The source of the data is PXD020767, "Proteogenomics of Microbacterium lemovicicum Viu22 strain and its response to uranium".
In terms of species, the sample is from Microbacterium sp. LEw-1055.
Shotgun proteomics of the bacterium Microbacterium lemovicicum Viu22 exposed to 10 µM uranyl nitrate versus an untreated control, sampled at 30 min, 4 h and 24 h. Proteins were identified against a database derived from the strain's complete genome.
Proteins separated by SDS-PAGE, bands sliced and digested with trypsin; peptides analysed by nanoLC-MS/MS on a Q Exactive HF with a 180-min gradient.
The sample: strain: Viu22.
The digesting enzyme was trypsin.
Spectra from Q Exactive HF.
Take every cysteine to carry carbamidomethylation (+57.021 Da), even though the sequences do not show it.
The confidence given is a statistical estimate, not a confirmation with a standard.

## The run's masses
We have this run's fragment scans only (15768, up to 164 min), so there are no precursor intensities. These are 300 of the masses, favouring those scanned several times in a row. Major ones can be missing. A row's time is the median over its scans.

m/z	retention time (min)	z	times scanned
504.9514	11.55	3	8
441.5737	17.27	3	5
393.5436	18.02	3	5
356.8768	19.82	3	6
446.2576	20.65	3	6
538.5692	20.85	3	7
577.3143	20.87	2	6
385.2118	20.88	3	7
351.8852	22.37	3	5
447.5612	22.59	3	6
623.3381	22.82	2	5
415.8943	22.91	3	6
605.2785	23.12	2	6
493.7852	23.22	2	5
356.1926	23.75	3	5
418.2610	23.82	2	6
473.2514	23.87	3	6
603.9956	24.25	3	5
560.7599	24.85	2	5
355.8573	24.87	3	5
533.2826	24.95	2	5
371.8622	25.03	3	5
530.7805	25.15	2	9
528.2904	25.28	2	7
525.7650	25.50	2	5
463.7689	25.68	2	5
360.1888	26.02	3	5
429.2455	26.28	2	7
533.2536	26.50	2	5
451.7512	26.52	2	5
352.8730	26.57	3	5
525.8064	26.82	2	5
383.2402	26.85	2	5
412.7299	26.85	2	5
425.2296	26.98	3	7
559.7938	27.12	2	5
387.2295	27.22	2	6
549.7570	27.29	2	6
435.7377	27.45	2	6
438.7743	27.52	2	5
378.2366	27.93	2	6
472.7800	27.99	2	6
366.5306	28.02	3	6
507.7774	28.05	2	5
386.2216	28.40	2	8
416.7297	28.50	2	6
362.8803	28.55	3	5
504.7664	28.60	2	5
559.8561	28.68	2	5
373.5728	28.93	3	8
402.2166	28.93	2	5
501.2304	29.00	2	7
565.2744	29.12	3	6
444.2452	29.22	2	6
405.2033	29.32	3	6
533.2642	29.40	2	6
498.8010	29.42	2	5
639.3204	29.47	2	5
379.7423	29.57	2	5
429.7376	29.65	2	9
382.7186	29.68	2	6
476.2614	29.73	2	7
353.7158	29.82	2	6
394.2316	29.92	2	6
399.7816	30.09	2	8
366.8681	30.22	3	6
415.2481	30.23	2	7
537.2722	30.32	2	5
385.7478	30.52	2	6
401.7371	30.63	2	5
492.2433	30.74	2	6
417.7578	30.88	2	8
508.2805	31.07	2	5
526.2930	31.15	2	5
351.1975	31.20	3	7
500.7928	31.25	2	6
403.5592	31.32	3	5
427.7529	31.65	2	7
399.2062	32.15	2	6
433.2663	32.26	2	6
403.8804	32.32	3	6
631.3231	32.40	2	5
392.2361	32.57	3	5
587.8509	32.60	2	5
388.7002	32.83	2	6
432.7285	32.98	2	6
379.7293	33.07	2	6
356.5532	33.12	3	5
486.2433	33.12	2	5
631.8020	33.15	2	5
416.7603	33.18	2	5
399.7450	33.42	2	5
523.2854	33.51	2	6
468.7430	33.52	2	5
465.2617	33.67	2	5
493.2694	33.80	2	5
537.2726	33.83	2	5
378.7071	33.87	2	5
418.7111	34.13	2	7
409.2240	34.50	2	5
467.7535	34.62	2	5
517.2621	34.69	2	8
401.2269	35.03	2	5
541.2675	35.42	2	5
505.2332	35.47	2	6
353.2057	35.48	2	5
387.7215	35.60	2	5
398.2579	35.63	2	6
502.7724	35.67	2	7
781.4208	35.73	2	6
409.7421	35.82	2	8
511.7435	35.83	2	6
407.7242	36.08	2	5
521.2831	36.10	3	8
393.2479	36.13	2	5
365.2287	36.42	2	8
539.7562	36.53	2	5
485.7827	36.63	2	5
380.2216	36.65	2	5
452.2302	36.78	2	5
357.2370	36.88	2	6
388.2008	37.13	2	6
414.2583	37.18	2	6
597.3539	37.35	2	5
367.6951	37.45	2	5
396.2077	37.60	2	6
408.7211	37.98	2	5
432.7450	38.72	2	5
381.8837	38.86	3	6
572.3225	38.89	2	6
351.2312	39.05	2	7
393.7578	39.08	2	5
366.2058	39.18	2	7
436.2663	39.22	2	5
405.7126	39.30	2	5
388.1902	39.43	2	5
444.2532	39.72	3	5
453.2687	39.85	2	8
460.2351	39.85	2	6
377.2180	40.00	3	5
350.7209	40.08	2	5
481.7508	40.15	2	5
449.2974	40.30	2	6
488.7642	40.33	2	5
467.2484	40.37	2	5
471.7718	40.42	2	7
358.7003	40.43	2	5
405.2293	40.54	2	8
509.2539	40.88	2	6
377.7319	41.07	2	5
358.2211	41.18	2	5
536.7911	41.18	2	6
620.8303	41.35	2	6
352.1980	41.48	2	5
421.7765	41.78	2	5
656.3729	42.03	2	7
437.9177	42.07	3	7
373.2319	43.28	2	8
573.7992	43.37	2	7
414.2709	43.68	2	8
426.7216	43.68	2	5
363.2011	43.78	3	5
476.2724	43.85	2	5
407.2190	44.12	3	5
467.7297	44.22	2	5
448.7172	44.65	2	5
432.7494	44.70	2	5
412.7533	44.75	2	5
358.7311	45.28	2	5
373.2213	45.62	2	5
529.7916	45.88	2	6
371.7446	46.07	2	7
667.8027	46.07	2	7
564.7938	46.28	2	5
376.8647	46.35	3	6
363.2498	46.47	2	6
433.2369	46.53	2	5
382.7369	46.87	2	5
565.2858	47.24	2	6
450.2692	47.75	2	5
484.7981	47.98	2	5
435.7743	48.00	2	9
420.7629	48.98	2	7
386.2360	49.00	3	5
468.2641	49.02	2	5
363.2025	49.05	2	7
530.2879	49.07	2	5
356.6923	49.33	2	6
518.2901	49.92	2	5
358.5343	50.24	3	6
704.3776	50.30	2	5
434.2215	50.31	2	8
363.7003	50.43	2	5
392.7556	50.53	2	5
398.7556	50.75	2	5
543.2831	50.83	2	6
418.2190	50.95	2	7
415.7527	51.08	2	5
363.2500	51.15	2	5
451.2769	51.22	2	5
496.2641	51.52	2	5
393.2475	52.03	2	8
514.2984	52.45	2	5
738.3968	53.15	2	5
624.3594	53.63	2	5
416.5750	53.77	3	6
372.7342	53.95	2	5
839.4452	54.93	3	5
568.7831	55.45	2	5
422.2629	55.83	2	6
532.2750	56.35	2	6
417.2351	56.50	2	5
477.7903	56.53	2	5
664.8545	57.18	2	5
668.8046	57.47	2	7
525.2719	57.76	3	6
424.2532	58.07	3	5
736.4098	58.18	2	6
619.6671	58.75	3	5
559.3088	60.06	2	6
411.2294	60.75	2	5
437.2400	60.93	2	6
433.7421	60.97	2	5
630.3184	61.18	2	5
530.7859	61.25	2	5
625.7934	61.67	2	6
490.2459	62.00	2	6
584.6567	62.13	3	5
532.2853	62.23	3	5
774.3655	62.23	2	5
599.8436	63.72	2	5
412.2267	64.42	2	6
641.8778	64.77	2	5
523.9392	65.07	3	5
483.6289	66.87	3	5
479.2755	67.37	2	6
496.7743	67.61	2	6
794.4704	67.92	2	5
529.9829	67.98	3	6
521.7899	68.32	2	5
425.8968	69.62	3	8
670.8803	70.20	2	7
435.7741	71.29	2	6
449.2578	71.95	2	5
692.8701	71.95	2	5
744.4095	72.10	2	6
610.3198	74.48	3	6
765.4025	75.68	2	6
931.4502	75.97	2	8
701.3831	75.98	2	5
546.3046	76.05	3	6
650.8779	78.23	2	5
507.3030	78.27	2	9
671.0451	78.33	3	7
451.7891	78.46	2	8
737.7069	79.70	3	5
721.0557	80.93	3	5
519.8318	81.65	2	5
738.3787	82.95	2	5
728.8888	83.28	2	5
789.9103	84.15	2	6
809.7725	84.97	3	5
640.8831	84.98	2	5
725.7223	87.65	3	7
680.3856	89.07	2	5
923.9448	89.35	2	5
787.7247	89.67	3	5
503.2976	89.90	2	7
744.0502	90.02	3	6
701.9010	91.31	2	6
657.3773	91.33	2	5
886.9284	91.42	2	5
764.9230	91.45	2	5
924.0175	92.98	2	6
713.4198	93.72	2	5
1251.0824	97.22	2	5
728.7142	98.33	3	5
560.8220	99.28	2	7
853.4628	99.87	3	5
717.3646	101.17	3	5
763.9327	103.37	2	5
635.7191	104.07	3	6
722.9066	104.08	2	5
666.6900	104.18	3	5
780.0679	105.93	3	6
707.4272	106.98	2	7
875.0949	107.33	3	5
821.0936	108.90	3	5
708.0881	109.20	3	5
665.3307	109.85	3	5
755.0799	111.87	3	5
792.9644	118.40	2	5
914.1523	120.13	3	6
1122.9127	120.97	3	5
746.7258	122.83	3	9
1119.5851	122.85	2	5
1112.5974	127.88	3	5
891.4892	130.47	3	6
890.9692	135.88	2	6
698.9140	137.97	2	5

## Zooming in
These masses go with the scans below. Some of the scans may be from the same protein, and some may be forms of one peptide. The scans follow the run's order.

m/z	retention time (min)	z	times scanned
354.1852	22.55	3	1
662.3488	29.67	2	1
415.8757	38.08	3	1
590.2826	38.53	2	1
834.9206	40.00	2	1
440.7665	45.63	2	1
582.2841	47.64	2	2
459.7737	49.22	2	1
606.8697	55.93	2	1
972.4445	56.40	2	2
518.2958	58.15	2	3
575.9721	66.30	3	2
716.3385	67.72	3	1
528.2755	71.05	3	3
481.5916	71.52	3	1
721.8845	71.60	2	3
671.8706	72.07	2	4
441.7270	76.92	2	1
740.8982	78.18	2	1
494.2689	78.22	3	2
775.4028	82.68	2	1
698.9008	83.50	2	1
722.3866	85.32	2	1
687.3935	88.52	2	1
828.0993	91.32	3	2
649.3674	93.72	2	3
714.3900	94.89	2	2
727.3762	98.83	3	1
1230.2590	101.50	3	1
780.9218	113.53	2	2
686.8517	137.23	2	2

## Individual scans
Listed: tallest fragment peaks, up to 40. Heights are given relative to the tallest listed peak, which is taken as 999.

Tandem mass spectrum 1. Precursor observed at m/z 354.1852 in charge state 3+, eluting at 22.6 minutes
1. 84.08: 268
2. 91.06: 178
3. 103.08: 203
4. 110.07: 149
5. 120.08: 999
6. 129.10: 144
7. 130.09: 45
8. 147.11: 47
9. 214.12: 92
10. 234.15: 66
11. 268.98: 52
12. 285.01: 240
Marked peaks: 147.11 y1 | 234.15 y2 | 129.10 y1-H2O | 130.09 y1-NH3 | 84.08 immonium K-NH3 | 110.07 immonium H | 120.08 immonium F
Call: FADHAVSVSK
Confidence: 60%

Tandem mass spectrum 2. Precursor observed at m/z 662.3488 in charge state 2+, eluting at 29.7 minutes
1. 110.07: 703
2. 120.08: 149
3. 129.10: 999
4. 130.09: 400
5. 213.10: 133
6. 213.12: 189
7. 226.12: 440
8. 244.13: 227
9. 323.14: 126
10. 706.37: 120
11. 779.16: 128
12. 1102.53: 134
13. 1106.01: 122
Marked peaks: 120.08 immonium F
Call: KELFAEGISSSR
Confidence: 55%
Protein: a variant or close relative of GMP reductase (guaB1, A0A2T7WXU0, Microbacterium testaceum), if the peptide is right

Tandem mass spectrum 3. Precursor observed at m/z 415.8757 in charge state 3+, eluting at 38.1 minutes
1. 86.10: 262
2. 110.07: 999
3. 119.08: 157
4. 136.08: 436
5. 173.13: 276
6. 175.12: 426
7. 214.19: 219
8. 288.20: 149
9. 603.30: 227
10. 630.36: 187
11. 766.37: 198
Marked peaks: 175.12 y1 | 603.30 y5 | 766.37 y6 | 86.10 immonium L/I | 110.07 immonium H | 136.08 immonium Y
Call: TQLHYGGQWR
Confidence: 90%

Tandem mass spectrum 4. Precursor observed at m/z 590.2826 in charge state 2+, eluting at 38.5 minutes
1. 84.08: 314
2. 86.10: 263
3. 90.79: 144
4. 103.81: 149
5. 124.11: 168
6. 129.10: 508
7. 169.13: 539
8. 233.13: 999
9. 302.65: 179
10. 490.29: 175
Marked peaks: 490.29 y4 | 129.10 y1-H2O | 233.13 a2 | 84.08 immonium K-NH3 | 86.10 immonium L/I
Call: M(ox)LDDQALTEK
Confidence: 60%

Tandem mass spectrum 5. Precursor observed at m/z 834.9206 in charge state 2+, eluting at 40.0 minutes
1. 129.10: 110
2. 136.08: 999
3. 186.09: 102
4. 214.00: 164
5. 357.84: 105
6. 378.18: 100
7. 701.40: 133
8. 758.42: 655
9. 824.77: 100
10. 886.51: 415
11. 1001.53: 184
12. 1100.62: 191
Marked peaks: 701.40 y7 | 758.42 y8 | 886.51 y9 | 1001.53 y10 | 1100.62 y11 | 186.09 b3 | 136.08 immonium Y
Call: GGAYGYVDKGPTGATVR
Confidence: 90%

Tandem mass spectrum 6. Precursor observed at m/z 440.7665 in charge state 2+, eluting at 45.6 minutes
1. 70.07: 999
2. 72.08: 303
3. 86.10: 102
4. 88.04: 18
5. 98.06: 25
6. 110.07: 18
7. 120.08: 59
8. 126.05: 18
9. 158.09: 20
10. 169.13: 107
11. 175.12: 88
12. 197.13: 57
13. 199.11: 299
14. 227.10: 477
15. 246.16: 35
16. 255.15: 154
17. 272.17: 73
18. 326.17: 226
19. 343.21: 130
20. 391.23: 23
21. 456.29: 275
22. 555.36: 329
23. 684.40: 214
Marked peaks: 175.12 y1 | 272.17 y2 | 343.21 y3 | 456.29 y4 | 555.36 y5 | 684.40 y6 | 391.23 y7++ | 197.13 b2 | 326.17 b3 | 158.09 y1-NH3 | 255.15 y2-NH3 | 169.13 a2 | 199.11 int PE-CO | 227.10 int PE | 70.07 immonium P | 72.08 immonium V | 86.10 immonium L/I
Call: VPEVLAPR
Confidence: 99%
Protein: 4-hydroxy-3-methylbut-2-en-1-yl diphosphate synthase (flavodoxin) (ispG, A0A147EXR6, Microbacterium testaceum)

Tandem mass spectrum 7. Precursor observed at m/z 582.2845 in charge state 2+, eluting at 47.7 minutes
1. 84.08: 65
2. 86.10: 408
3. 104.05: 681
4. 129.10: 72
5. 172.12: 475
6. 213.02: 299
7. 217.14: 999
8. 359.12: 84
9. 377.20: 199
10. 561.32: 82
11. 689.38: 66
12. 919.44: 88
Marked peaks: 377.20 y3 | 561.32 y5 | 689.38 y6 | 919.44 y8 | 129.10 y1-H2O | 217.14 a2 | 359.12 int DDQ | 84.08 immonium K-NH3 | 86.10 immonium L/I | 104.05 immonium M
Call: MLDDQALTEK
Confidence: 90%

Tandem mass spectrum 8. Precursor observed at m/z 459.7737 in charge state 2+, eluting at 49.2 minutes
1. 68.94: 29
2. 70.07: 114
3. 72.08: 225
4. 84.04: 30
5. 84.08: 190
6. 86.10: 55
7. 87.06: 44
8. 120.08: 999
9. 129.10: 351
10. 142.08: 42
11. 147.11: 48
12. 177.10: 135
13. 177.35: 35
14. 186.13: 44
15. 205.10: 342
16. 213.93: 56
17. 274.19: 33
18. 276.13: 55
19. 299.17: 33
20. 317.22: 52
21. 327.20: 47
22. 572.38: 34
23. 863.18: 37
Marked peaks: 147.11 y1 | 317.22 y3 | 572.38 y6 | 205.10 b2 | 276.13 b3 | 129.10 y1-H2O | 177.10 a2 | 299.17 int AAGV | 327.20 int AGVV | 72.08 immonium V | 84.08 immonium K-NH3 | 120.08 immonium F
Call: FGAAGVVAVK
Confidence: 99%

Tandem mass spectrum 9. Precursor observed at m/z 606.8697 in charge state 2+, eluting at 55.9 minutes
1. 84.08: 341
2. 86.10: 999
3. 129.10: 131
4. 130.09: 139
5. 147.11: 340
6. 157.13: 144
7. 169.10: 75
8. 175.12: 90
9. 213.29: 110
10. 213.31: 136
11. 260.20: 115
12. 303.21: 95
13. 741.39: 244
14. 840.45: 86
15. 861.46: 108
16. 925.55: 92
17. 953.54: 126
Marked peaks: 147.11 y1 | 260.20 y2 | 741.39 b7 | 840.45 b8 | 953.54 b9 | 129.10 y1-H2O | 130.09 y1-NH3 | 84.08 immonium K-NH3 | 86.10 immonium L/I
Call: LREVGADVLLK
Confidence: 90%

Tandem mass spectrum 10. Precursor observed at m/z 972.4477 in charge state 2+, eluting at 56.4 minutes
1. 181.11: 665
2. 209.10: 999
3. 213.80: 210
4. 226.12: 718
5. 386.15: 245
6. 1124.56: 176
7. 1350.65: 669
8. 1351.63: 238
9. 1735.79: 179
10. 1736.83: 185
Marked peaks: 1124.56 y10 | 1350.65 y12 | 1735.79 y15 | 209.10 b2 | 181.11 a2 | 226.12 int PQ | 386.15 int PQC
Call: HAPQCPESSAAIEDIYR
Confidence: 60%

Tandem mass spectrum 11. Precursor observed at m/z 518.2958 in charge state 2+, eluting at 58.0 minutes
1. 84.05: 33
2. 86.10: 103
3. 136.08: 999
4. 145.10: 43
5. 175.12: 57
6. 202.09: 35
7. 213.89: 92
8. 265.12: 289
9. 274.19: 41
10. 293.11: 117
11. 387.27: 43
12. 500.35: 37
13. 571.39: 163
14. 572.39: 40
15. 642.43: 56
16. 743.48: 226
Marked peaks: 175.12 y1 | 274.19 y2 | 387.27 y3 | 571.39 y5 | 642.43 y6 | 743.48 y7 | 293.11 b2 | 265.12 a2 | 84.05 immonium E-H2O | 86.10 immonium L/I | 136.08 immonium Y
Call: YETAALIVR
Confidence: 99%

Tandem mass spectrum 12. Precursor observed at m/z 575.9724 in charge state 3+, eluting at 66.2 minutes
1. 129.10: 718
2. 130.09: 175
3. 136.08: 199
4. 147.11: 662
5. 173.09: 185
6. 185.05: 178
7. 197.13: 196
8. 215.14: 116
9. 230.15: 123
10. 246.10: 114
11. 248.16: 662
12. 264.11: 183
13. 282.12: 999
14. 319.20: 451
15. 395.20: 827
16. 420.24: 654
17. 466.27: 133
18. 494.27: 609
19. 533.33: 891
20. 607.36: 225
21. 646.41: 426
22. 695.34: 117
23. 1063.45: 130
Marked peaks: 147.11 y1 | 248.16 y2 | 319.20 y3 | 420.24 y4 | 533.33 y5 | 646.41 y6 | 282.12 b3 | 395.20 b4 | 494.27 b5 | 607.36 b6 | 129.10 y1-H2O | 130.09 y1-NH3 | 230.15 y2-H2O | 264.11 b3-H2O | 173.09 int TA | 197.13 int LT-H2O | 215.14 int LT
Call: GSHIVLDNDELLTATK
Confidence: 99%

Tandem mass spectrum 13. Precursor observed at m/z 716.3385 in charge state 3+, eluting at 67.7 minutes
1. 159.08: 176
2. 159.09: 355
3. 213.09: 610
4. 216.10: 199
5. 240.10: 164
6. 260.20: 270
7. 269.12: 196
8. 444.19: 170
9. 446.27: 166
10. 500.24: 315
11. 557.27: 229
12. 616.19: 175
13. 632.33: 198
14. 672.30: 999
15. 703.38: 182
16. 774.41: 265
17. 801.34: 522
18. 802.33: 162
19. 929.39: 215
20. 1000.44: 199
Marked peaks: 260.20 y2 | 446.27 y3 | 632.33 y5 | 703.38 y6 | 774.41 y7 | 500.24 b4 | 557.27 b5 | 672.30 b6 | 801.34 b7 | 929.39 b8 | 1000.44 b9 | 159.08 int AS | 216.10 int NT | 444.19 int AADW | 159.09 immonium W
Call: DRVEGDEQASANTAAADWLK
Confidence: 99%

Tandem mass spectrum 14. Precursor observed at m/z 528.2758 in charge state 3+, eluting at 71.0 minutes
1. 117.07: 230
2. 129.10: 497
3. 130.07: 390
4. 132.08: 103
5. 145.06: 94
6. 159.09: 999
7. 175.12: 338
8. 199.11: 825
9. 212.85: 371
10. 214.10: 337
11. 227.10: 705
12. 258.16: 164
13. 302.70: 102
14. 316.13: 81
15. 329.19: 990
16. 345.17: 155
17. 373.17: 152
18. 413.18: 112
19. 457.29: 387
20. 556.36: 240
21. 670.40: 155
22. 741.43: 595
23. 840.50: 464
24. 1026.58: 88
Marked peaks: 175.12 y1 | 329.19 y3 | 457.29 y4 | 556.36 y5 | 670.40 y6 | 741.43 y7 | 840.50 y8 | 1026.58 y9 | 145.06 b2 | 117.07 a2 | 199.11 int PE-CO | 227.10 int PE | 316.13 int EW | 345.17 int WW-CO | 373.17 int WW | 413.18 int PEW | 159.09 immonium W
Call: GSPEWWVANVKPGR
Confidence: 99%
Protein: Large ribosomal subunit protein uL16 (rplP, A0A147F4W9, Microbacterium testaceum)

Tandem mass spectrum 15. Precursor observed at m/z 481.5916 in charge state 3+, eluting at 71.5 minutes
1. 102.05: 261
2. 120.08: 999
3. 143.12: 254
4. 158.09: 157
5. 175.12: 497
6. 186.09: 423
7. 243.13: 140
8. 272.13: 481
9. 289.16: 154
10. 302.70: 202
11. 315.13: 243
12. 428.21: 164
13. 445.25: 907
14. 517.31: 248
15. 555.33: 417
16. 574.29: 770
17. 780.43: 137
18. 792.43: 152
Marked peaks: 175.12 y1 | 289.16 y2 | 445.25 y4 | 574.29 y5 | 186.09 b2 | 315.13 b3 | 428.21 b4 | 272.13 y2-NH3 | 158.09 a2 | 243.13 int EL | 102.05 immonium E
Call: ANELISAGLEGVNR
Confidence: 99%

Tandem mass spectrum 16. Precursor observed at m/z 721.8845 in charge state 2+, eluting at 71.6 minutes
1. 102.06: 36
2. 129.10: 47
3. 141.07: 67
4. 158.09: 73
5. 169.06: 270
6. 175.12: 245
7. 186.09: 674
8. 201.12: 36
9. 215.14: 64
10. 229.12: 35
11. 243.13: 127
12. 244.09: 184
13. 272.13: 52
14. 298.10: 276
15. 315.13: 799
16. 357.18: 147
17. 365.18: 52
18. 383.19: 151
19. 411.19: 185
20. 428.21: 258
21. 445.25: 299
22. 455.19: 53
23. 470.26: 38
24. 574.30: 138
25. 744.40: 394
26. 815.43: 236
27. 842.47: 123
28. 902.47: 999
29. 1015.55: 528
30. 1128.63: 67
Same neutral mass as scan 15, in a different charge state and at about the same time. The peaks in common include scan 15's b2, b3, b4, y1, y4 and y5.
Marked peaks: 175.12 y1 | 445.25 y4 | 574.30 y5 | 744.40 y7 | 815.43 y8 | 902.47 y9 | 1015.55 y10 | 1128.63 y11 | 186.09 b2 | 315.13 b3 | 428.21 b4 | 272.13 y2-NH3 | 169.06 b2-NH3 | 298.10 b3-NH3 | 411.19 b4-NH3 | 158.09 a2 | 201.12 int IS | 215.14 int EL-CO | 243.13 int EL | 244.09 int NE | 357.18 int NEL | 470.26 int NELI | 102.06 immonium E
Call: ANELISAGLEGVNR
Confidence: 99%

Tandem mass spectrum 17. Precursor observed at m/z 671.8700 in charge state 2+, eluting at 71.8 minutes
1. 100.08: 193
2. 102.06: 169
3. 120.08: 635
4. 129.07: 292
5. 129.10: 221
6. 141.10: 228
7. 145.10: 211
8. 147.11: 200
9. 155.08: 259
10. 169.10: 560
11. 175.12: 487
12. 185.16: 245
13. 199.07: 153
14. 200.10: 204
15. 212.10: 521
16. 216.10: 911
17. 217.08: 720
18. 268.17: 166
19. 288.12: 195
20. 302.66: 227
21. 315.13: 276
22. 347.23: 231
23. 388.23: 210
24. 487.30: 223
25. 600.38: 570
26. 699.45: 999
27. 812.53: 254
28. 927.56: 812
Marked peaks: 175.12 y1 | 388.23 y4 | 487.30 y5 | 600.38 y6 | 699.45 y7 | 812.53 y8 | 927.56 y9 | 217.08 b2 | 288.12 b3 | 199.07 b2-H2O | 200.10 int AQ | 315.13 int DAQ
Call: TDAQDIVIVAAAR
Confidence: 99%

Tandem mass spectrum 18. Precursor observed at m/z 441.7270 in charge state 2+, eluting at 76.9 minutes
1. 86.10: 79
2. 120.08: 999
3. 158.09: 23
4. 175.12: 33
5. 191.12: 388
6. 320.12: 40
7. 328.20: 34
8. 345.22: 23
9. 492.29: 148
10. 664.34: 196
Marked peaks: 175.12 y1 | 345.22 y3 | 492.29 y4 | 664.34 y6 | 158.09 y1-NH3 | 328.20 y3-NH3 | 191.12 a2 | 320.12 int FGD | 86.10 immonium L/I | 120.08 immonium F
Call: AFGDFLGR
Confidence: 95%

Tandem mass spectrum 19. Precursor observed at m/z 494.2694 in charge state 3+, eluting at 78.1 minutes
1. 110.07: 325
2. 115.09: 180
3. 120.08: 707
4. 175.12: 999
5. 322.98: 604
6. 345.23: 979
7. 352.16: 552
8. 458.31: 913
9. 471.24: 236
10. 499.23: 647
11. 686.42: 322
Marked peaks: 175.12 y1 | 345.23 y3 | 458.31 y4 | 686.42 y6 | 352.16 b3 | 499.23 b4 | 471.24 a4 | 110.07 immonium H | 120.08 immonium F
Call: VDHFPAQDLLAVR
Confidence: 99%

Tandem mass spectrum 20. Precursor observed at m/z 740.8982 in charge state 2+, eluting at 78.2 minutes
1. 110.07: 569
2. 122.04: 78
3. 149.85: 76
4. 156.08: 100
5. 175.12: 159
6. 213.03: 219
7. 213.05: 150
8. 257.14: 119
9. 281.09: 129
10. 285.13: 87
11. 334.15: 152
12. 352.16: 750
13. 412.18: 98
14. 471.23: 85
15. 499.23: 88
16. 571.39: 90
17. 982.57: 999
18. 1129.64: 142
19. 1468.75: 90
The same neutral mass as scan 19, at another charge and at about the same time. Shared peaks include that scan's b3, b4 and y1.
Marked peaks: 175.12 y1 | 571.39 y5 | 982.57 y9 | 1129.64 y10 | 352.16 b3 | 499.23 b4 | 334.15 b3-H2O | 471.23 a4 | 257.14 int HF-CO | 285.13 int HF | 412.18 int PAQD | 110.07 immonium H
Call: VDHFPAQDLLAVR
Confidence: 90%

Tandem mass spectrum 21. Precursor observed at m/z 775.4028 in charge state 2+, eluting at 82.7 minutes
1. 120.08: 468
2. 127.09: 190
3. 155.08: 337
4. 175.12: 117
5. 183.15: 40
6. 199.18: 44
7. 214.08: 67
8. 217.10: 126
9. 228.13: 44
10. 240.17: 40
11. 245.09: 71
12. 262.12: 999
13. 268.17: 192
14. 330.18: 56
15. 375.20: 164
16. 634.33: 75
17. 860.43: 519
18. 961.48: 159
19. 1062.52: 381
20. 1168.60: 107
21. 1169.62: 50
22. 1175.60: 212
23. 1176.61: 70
Marked peaks: 175.12 y1 | 634.33 y6 | 860.43 y8 | 961.48 y9 | 1062.52 y10 | 1175.60 y11 | 262.12 b2 | 375.20 b3 | 245.09 b2-NH3 | 127.09 int GP-CO | 155.08 int GP | 228.13 int NI | 120.08 immonium F
Call: FNILTTPEYGPAAR
Confidence: 99%

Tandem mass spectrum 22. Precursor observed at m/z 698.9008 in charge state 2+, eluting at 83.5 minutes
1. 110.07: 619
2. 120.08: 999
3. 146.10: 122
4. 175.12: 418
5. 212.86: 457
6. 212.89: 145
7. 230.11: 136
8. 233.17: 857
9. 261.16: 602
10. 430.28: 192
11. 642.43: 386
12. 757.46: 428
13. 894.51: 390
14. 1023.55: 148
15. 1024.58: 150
Marked peaks: 175.12 y1 | 430.28 y4 | 642.43 y6 | 757.46 y7 | 894.51 y8 | 1023.55 y9 | 261.16 b2 | 233.17 a2 | 110.07 immonium H | 120.08 immonium F
Call: FLLEHDLVGVVR
Confidence: 99%

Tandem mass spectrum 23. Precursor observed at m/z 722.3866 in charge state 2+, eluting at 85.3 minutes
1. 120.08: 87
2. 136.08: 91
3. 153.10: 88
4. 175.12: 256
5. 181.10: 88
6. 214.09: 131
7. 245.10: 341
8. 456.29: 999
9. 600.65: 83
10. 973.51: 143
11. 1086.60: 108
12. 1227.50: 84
Marked peaks: 175.12 y1 | 456.29 y4 | 973.51 y9 | 1086.60 y10 | 245.10 int PM(ox) | 120.08 immonium F
Call: IPM(ox)IGFTPDPAIR
Confidence: 90%

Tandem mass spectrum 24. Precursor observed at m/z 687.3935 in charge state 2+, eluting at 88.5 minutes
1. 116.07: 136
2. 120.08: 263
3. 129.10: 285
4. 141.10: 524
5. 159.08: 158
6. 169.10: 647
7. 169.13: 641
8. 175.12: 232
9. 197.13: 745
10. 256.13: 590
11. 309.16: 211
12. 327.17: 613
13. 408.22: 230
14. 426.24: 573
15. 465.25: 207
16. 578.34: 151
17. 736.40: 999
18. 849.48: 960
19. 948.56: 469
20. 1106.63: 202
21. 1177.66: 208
Marked peaks: 408.22 y4 | 465.25 y5 | 578.34 y6 | 736.40 y8 | 849.48 y9 | 948.56 y10 | 1106.63 y12 | 1177.66 y13 | 197.13 b2 | 426.24 b5 | 129.10 y1-H2O | 169.13 a2 | 141.10 int PA-CO | 159.08 int AS | 169.10 int PA | 256.13 int PAS | 327.17 int PASA | 120.08 immonium F
Call: VPASAVLGTLGGGFK
Confidence: 99%

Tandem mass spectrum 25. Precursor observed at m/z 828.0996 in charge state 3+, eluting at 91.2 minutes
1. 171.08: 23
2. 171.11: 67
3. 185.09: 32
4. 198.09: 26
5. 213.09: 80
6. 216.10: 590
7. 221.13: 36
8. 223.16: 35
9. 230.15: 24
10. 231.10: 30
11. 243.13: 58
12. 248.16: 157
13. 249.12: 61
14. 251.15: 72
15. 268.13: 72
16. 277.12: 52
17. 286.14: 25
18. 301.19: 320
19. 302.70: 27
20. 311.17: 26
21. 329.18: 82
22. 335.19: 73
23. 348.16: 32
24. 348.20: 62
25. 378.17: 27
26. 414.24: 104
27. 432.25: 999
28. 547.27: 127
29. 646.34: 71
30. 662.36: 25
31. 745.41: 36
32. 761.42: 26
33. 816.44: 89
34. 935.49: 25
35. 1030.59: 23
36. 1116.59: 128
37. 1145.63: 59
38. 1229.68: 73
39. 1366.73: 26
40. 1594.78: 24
Marked peaks: 248.16 y2 | 335.19 y3 | 432.25 y4 | 547.27 y5 | 646.34 y6 | 745.41 y7 | 816.44 y8 | 1116.59 y11 | 1229.68 y12 | 216.10 b3 | 329.18 b4 | 230.15 y2-H2O | 414.24 y4-H2O | 198.09 b3-H2O | 311.17 b4-H2O | 301.19 a4 | 171.11 int GI | 185.09 int PS | 213.09 int DP | 221.13 int TF-CO | 223.16 int IH-CO | 231.10 int ET | 243.13 int IE | 249.12 int TF | 251.15 int IH | 268.13 int PST-H2O | 277.12 int FE | 286.14 int PST | 348.16 int FEA | 348.20 int PIH | 378.17 int ETF | 662.36 int PIHISN
Call: TGGIETFEAPIHISNVAVVDPSTK
Confidence: 90%

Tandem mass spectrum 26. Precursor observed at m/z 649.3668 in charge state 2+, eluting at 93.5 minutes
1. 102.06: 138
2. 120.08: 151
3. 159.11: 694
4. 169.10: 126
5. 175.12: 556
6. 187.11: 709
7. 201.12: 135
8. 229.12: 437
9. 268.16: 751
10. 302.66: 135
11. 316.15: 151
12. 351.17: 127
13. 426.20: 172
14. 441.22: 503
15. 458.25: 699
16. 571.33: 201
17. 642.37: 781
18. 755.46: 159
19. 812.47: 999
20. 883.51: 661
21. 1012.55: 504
Marked peaks: 175.12 y1 | 458.25 y3 | 571.33 y4 | 642.37 y5 | 755.46 y6 | 812.47 y7 | 883.51 y8 | 1012.55 y9 | 187.11 b2 | 441.22 y3-NH3 | 169.10 b2-H2O | 268.16 b3-H2O | 159.11 a2 | 201.12 int VE-CO | 229.12 int VE | 316.15 int SVE | 102.06 immonium E
Call: VSVEAGIALPWR
Confidence: 99%

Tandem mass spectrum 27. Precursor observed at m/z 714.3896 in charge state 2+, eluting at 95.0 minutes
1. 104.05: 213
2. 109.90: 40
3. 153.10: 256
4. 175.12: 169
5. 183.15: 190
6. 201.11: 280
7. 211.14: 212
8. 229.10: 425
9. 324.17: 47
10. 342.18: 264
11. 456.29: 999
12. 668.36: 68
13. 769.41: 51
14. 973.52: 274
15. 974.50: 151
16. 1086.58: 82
Relative to scan 23, this peptide measures about 15.99 Da lighter. The peaks in common include scan 23's y1, y4, y9 and y10.
Marked peaks: 175.12 y1 | 456.29 y4 | 668.36 y6 | 769.41 y7 | 973.52 y9 | 1086.58 y10 | 211.14 b2 | 342.18 b3 | 324.17 b3-H2O | 183.15 a2 | 201.11 int PM-CO | 229.10 int PM | 104.05 immonium M
Call: IPMIGFTPDPAIR
Confidence: 99%

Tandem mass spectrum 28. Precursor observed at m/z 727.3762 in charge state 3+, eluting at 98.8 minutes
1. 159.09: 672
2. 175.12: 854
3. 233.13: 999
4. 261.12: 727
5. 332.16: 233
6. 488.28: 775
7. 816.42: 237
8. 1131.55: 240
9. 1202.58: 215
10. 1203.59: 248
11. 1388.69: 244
Marked peaks: 175.12 y1 | 488.28 y4 | 816.42 y7 | 1131.55 y10 | 1388.69 y12 | 233.13 int PY-CO | 261.12 int PY | 332.16 int PYA | 159.09 immonium W
Call: IPYAPIHWASDINVDLAER
Confidence: 90%

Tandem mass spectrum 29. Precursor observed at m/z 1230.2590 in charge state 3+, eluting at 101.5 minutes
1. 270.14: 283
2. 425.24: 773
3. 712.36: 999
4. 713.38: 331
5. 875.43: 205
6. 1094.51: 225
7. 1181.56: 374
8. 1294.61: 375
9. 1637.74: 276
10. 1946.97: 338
Marked peaks: 712.36 y6 | 1094.51 y10 | 1181.56 y11 | 1946.97 y18 | 270.14 b3-H2O | 425.24 int PVID
Call: STVSSDKTMELDGVEYPVIDVEISSASHPFYTGK
Confidence: 60%
Protein: Large ribosomal subunit protein bL31B (rpmE2, A0A4Y4B7S2, Microbacterium maritypicum), if the peptide is right

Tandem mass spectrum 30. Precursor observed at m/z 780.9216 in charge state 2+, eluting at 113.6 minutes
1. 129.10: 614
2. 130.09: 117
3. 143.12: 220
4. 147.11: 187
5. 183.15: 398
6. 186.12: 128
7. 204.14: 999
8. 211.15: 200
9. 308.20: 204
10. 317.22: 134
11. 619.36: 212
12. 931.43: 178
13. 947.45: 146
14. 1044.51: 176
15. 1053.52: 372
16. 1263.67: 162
Marked peaks: 147.11 y1 | 204.14 y2 | 317.22 y3 | 1053.52 y9 | 1263.67 y11 | 129.10 y1-H2O | 130.09 y1-NH3 | 186.12 y2-H2O | 183.15 int PL-CO | 211.15 int PL | 308.20 int PPL
Call: ISPPLFESMELLGK
Confidence: 90%
Protein: Glutamate--tRNA ligase (gltX, A0A4Y3QLQ6, Microbacterium testaceum)

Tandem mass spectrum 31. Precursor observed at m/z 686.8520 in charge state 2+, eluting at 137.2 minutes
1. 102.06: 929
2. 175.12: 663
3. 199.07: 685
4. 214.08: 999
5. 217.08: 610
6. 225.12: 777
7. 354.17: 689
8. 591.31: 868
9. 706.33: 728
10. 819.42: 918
Marked peaks: 175.12 y1 | 591.31 y5 | 819.42 y7 | 225.12 b2 | 354.17 b3 | 199.07 int ES-H2O | 217.08 int ES | 102.06 immonium E
Call: (pyro)-QLESLLDSLSER
Confidence: 99%
Protein: RNA polymerase sigma factor SigA (sigA, A0A2T7W450, Microbacterium testaceum)

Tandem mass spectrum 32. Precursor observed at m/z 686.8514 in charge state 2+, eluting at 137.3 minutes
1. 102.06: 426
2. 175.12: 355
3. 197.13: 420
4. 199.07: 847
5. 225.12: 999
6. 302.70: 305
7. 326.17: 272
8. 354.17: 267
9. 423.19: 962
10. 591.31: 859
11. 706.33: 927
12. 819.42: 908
The same precursor as scan 31 and at about the same time. Recurring here: scan 31's b2, b3, y1, y5 and y7.
Marked peaks: 175.12 y1 | 591.31 y5 | 706.33 y6 | 819.42 y7 | 225.12 b2 | 354.17 b3 | 423.19 b4-H2O | 197.13 a2 | 326.17 a3 | 102.06 immonium E
Call: (pyro)-QLESLLDSLSER
Confidence: 99%
Protein: RNA polymerase sigma factor SigA (sigA, A0A2T7W450, Microbacterium testaceum)

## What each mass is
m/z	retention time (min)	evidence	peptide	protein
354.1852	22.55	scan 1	FADHAVSVSK (uncertain)	-
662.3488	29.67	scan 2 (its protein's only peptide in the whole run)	KELFAEGISSSR (uncertain)	a variant or close relative of guaB1, if the peptide is right (rests on one peptide)
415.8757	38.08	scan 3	TQLHYGGQWR	-
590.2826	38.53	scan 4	M(ox)LDDQALTEK (uncertain)	-
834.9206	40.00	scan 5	GGAYGYVDKGPTGATVR	-
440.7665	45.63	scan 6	VPEVLAPR	ispG
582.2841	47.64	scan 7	MLDDQALTEK	-
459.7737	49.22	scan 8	FGAAGVVAVK	-
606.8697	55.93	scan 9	LREVGADVLLK	-
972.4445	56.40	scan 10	HAPQCPESSAAIEDIYR (uncertain)	-
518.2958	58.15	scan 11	YETAALIVR	-
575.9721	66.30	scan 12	GSHIVLDNDELLTATK	-
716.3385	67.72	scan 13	DRVEGDEQASANTAAADWLK	-
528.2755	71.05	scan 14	GSPEWWVANVKPGR	rplP
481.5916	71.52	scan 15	ANELISAGLEGVNR	-
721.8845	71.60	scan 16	ANELISAGLEGVNR	-
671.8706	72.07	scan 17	TDAQDIVIVAAAR	-
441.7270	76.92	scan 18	AFGDFLGR	-
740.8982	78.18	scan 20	VDHFPAQDLLAVR	-
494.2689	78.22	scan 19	VDHFPAQDLLAVR	-
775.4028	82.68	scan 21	FNILTTPEYGPAAR	-
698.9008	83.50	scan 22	FLLEHDLVGVVR	-
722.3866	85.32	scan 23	IPM(ox)IGFTPDPAIR	-
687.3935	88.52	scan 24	VPASAVLGTLGGGFK	-
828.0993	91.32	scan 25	TGGIETFEAPIHISNVAVVDPSTK	-
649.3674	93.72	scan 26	VSVEAGIALPWR	-
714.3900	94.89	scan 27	IPMIGFTPDPAIR	-
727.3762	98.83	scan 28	IPYAPIHWASDINVDLAER	-
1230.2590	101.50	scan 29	STVSSDKTMELDGVEYPVIDVEISSASHPFYTGK (uncertain)	rpmE2, if the peptide is right
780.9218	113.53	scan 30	ISPPLFESMELLGK	gltX
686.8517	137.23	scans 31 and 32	(pyro)-QLESLLDSLSER	sigA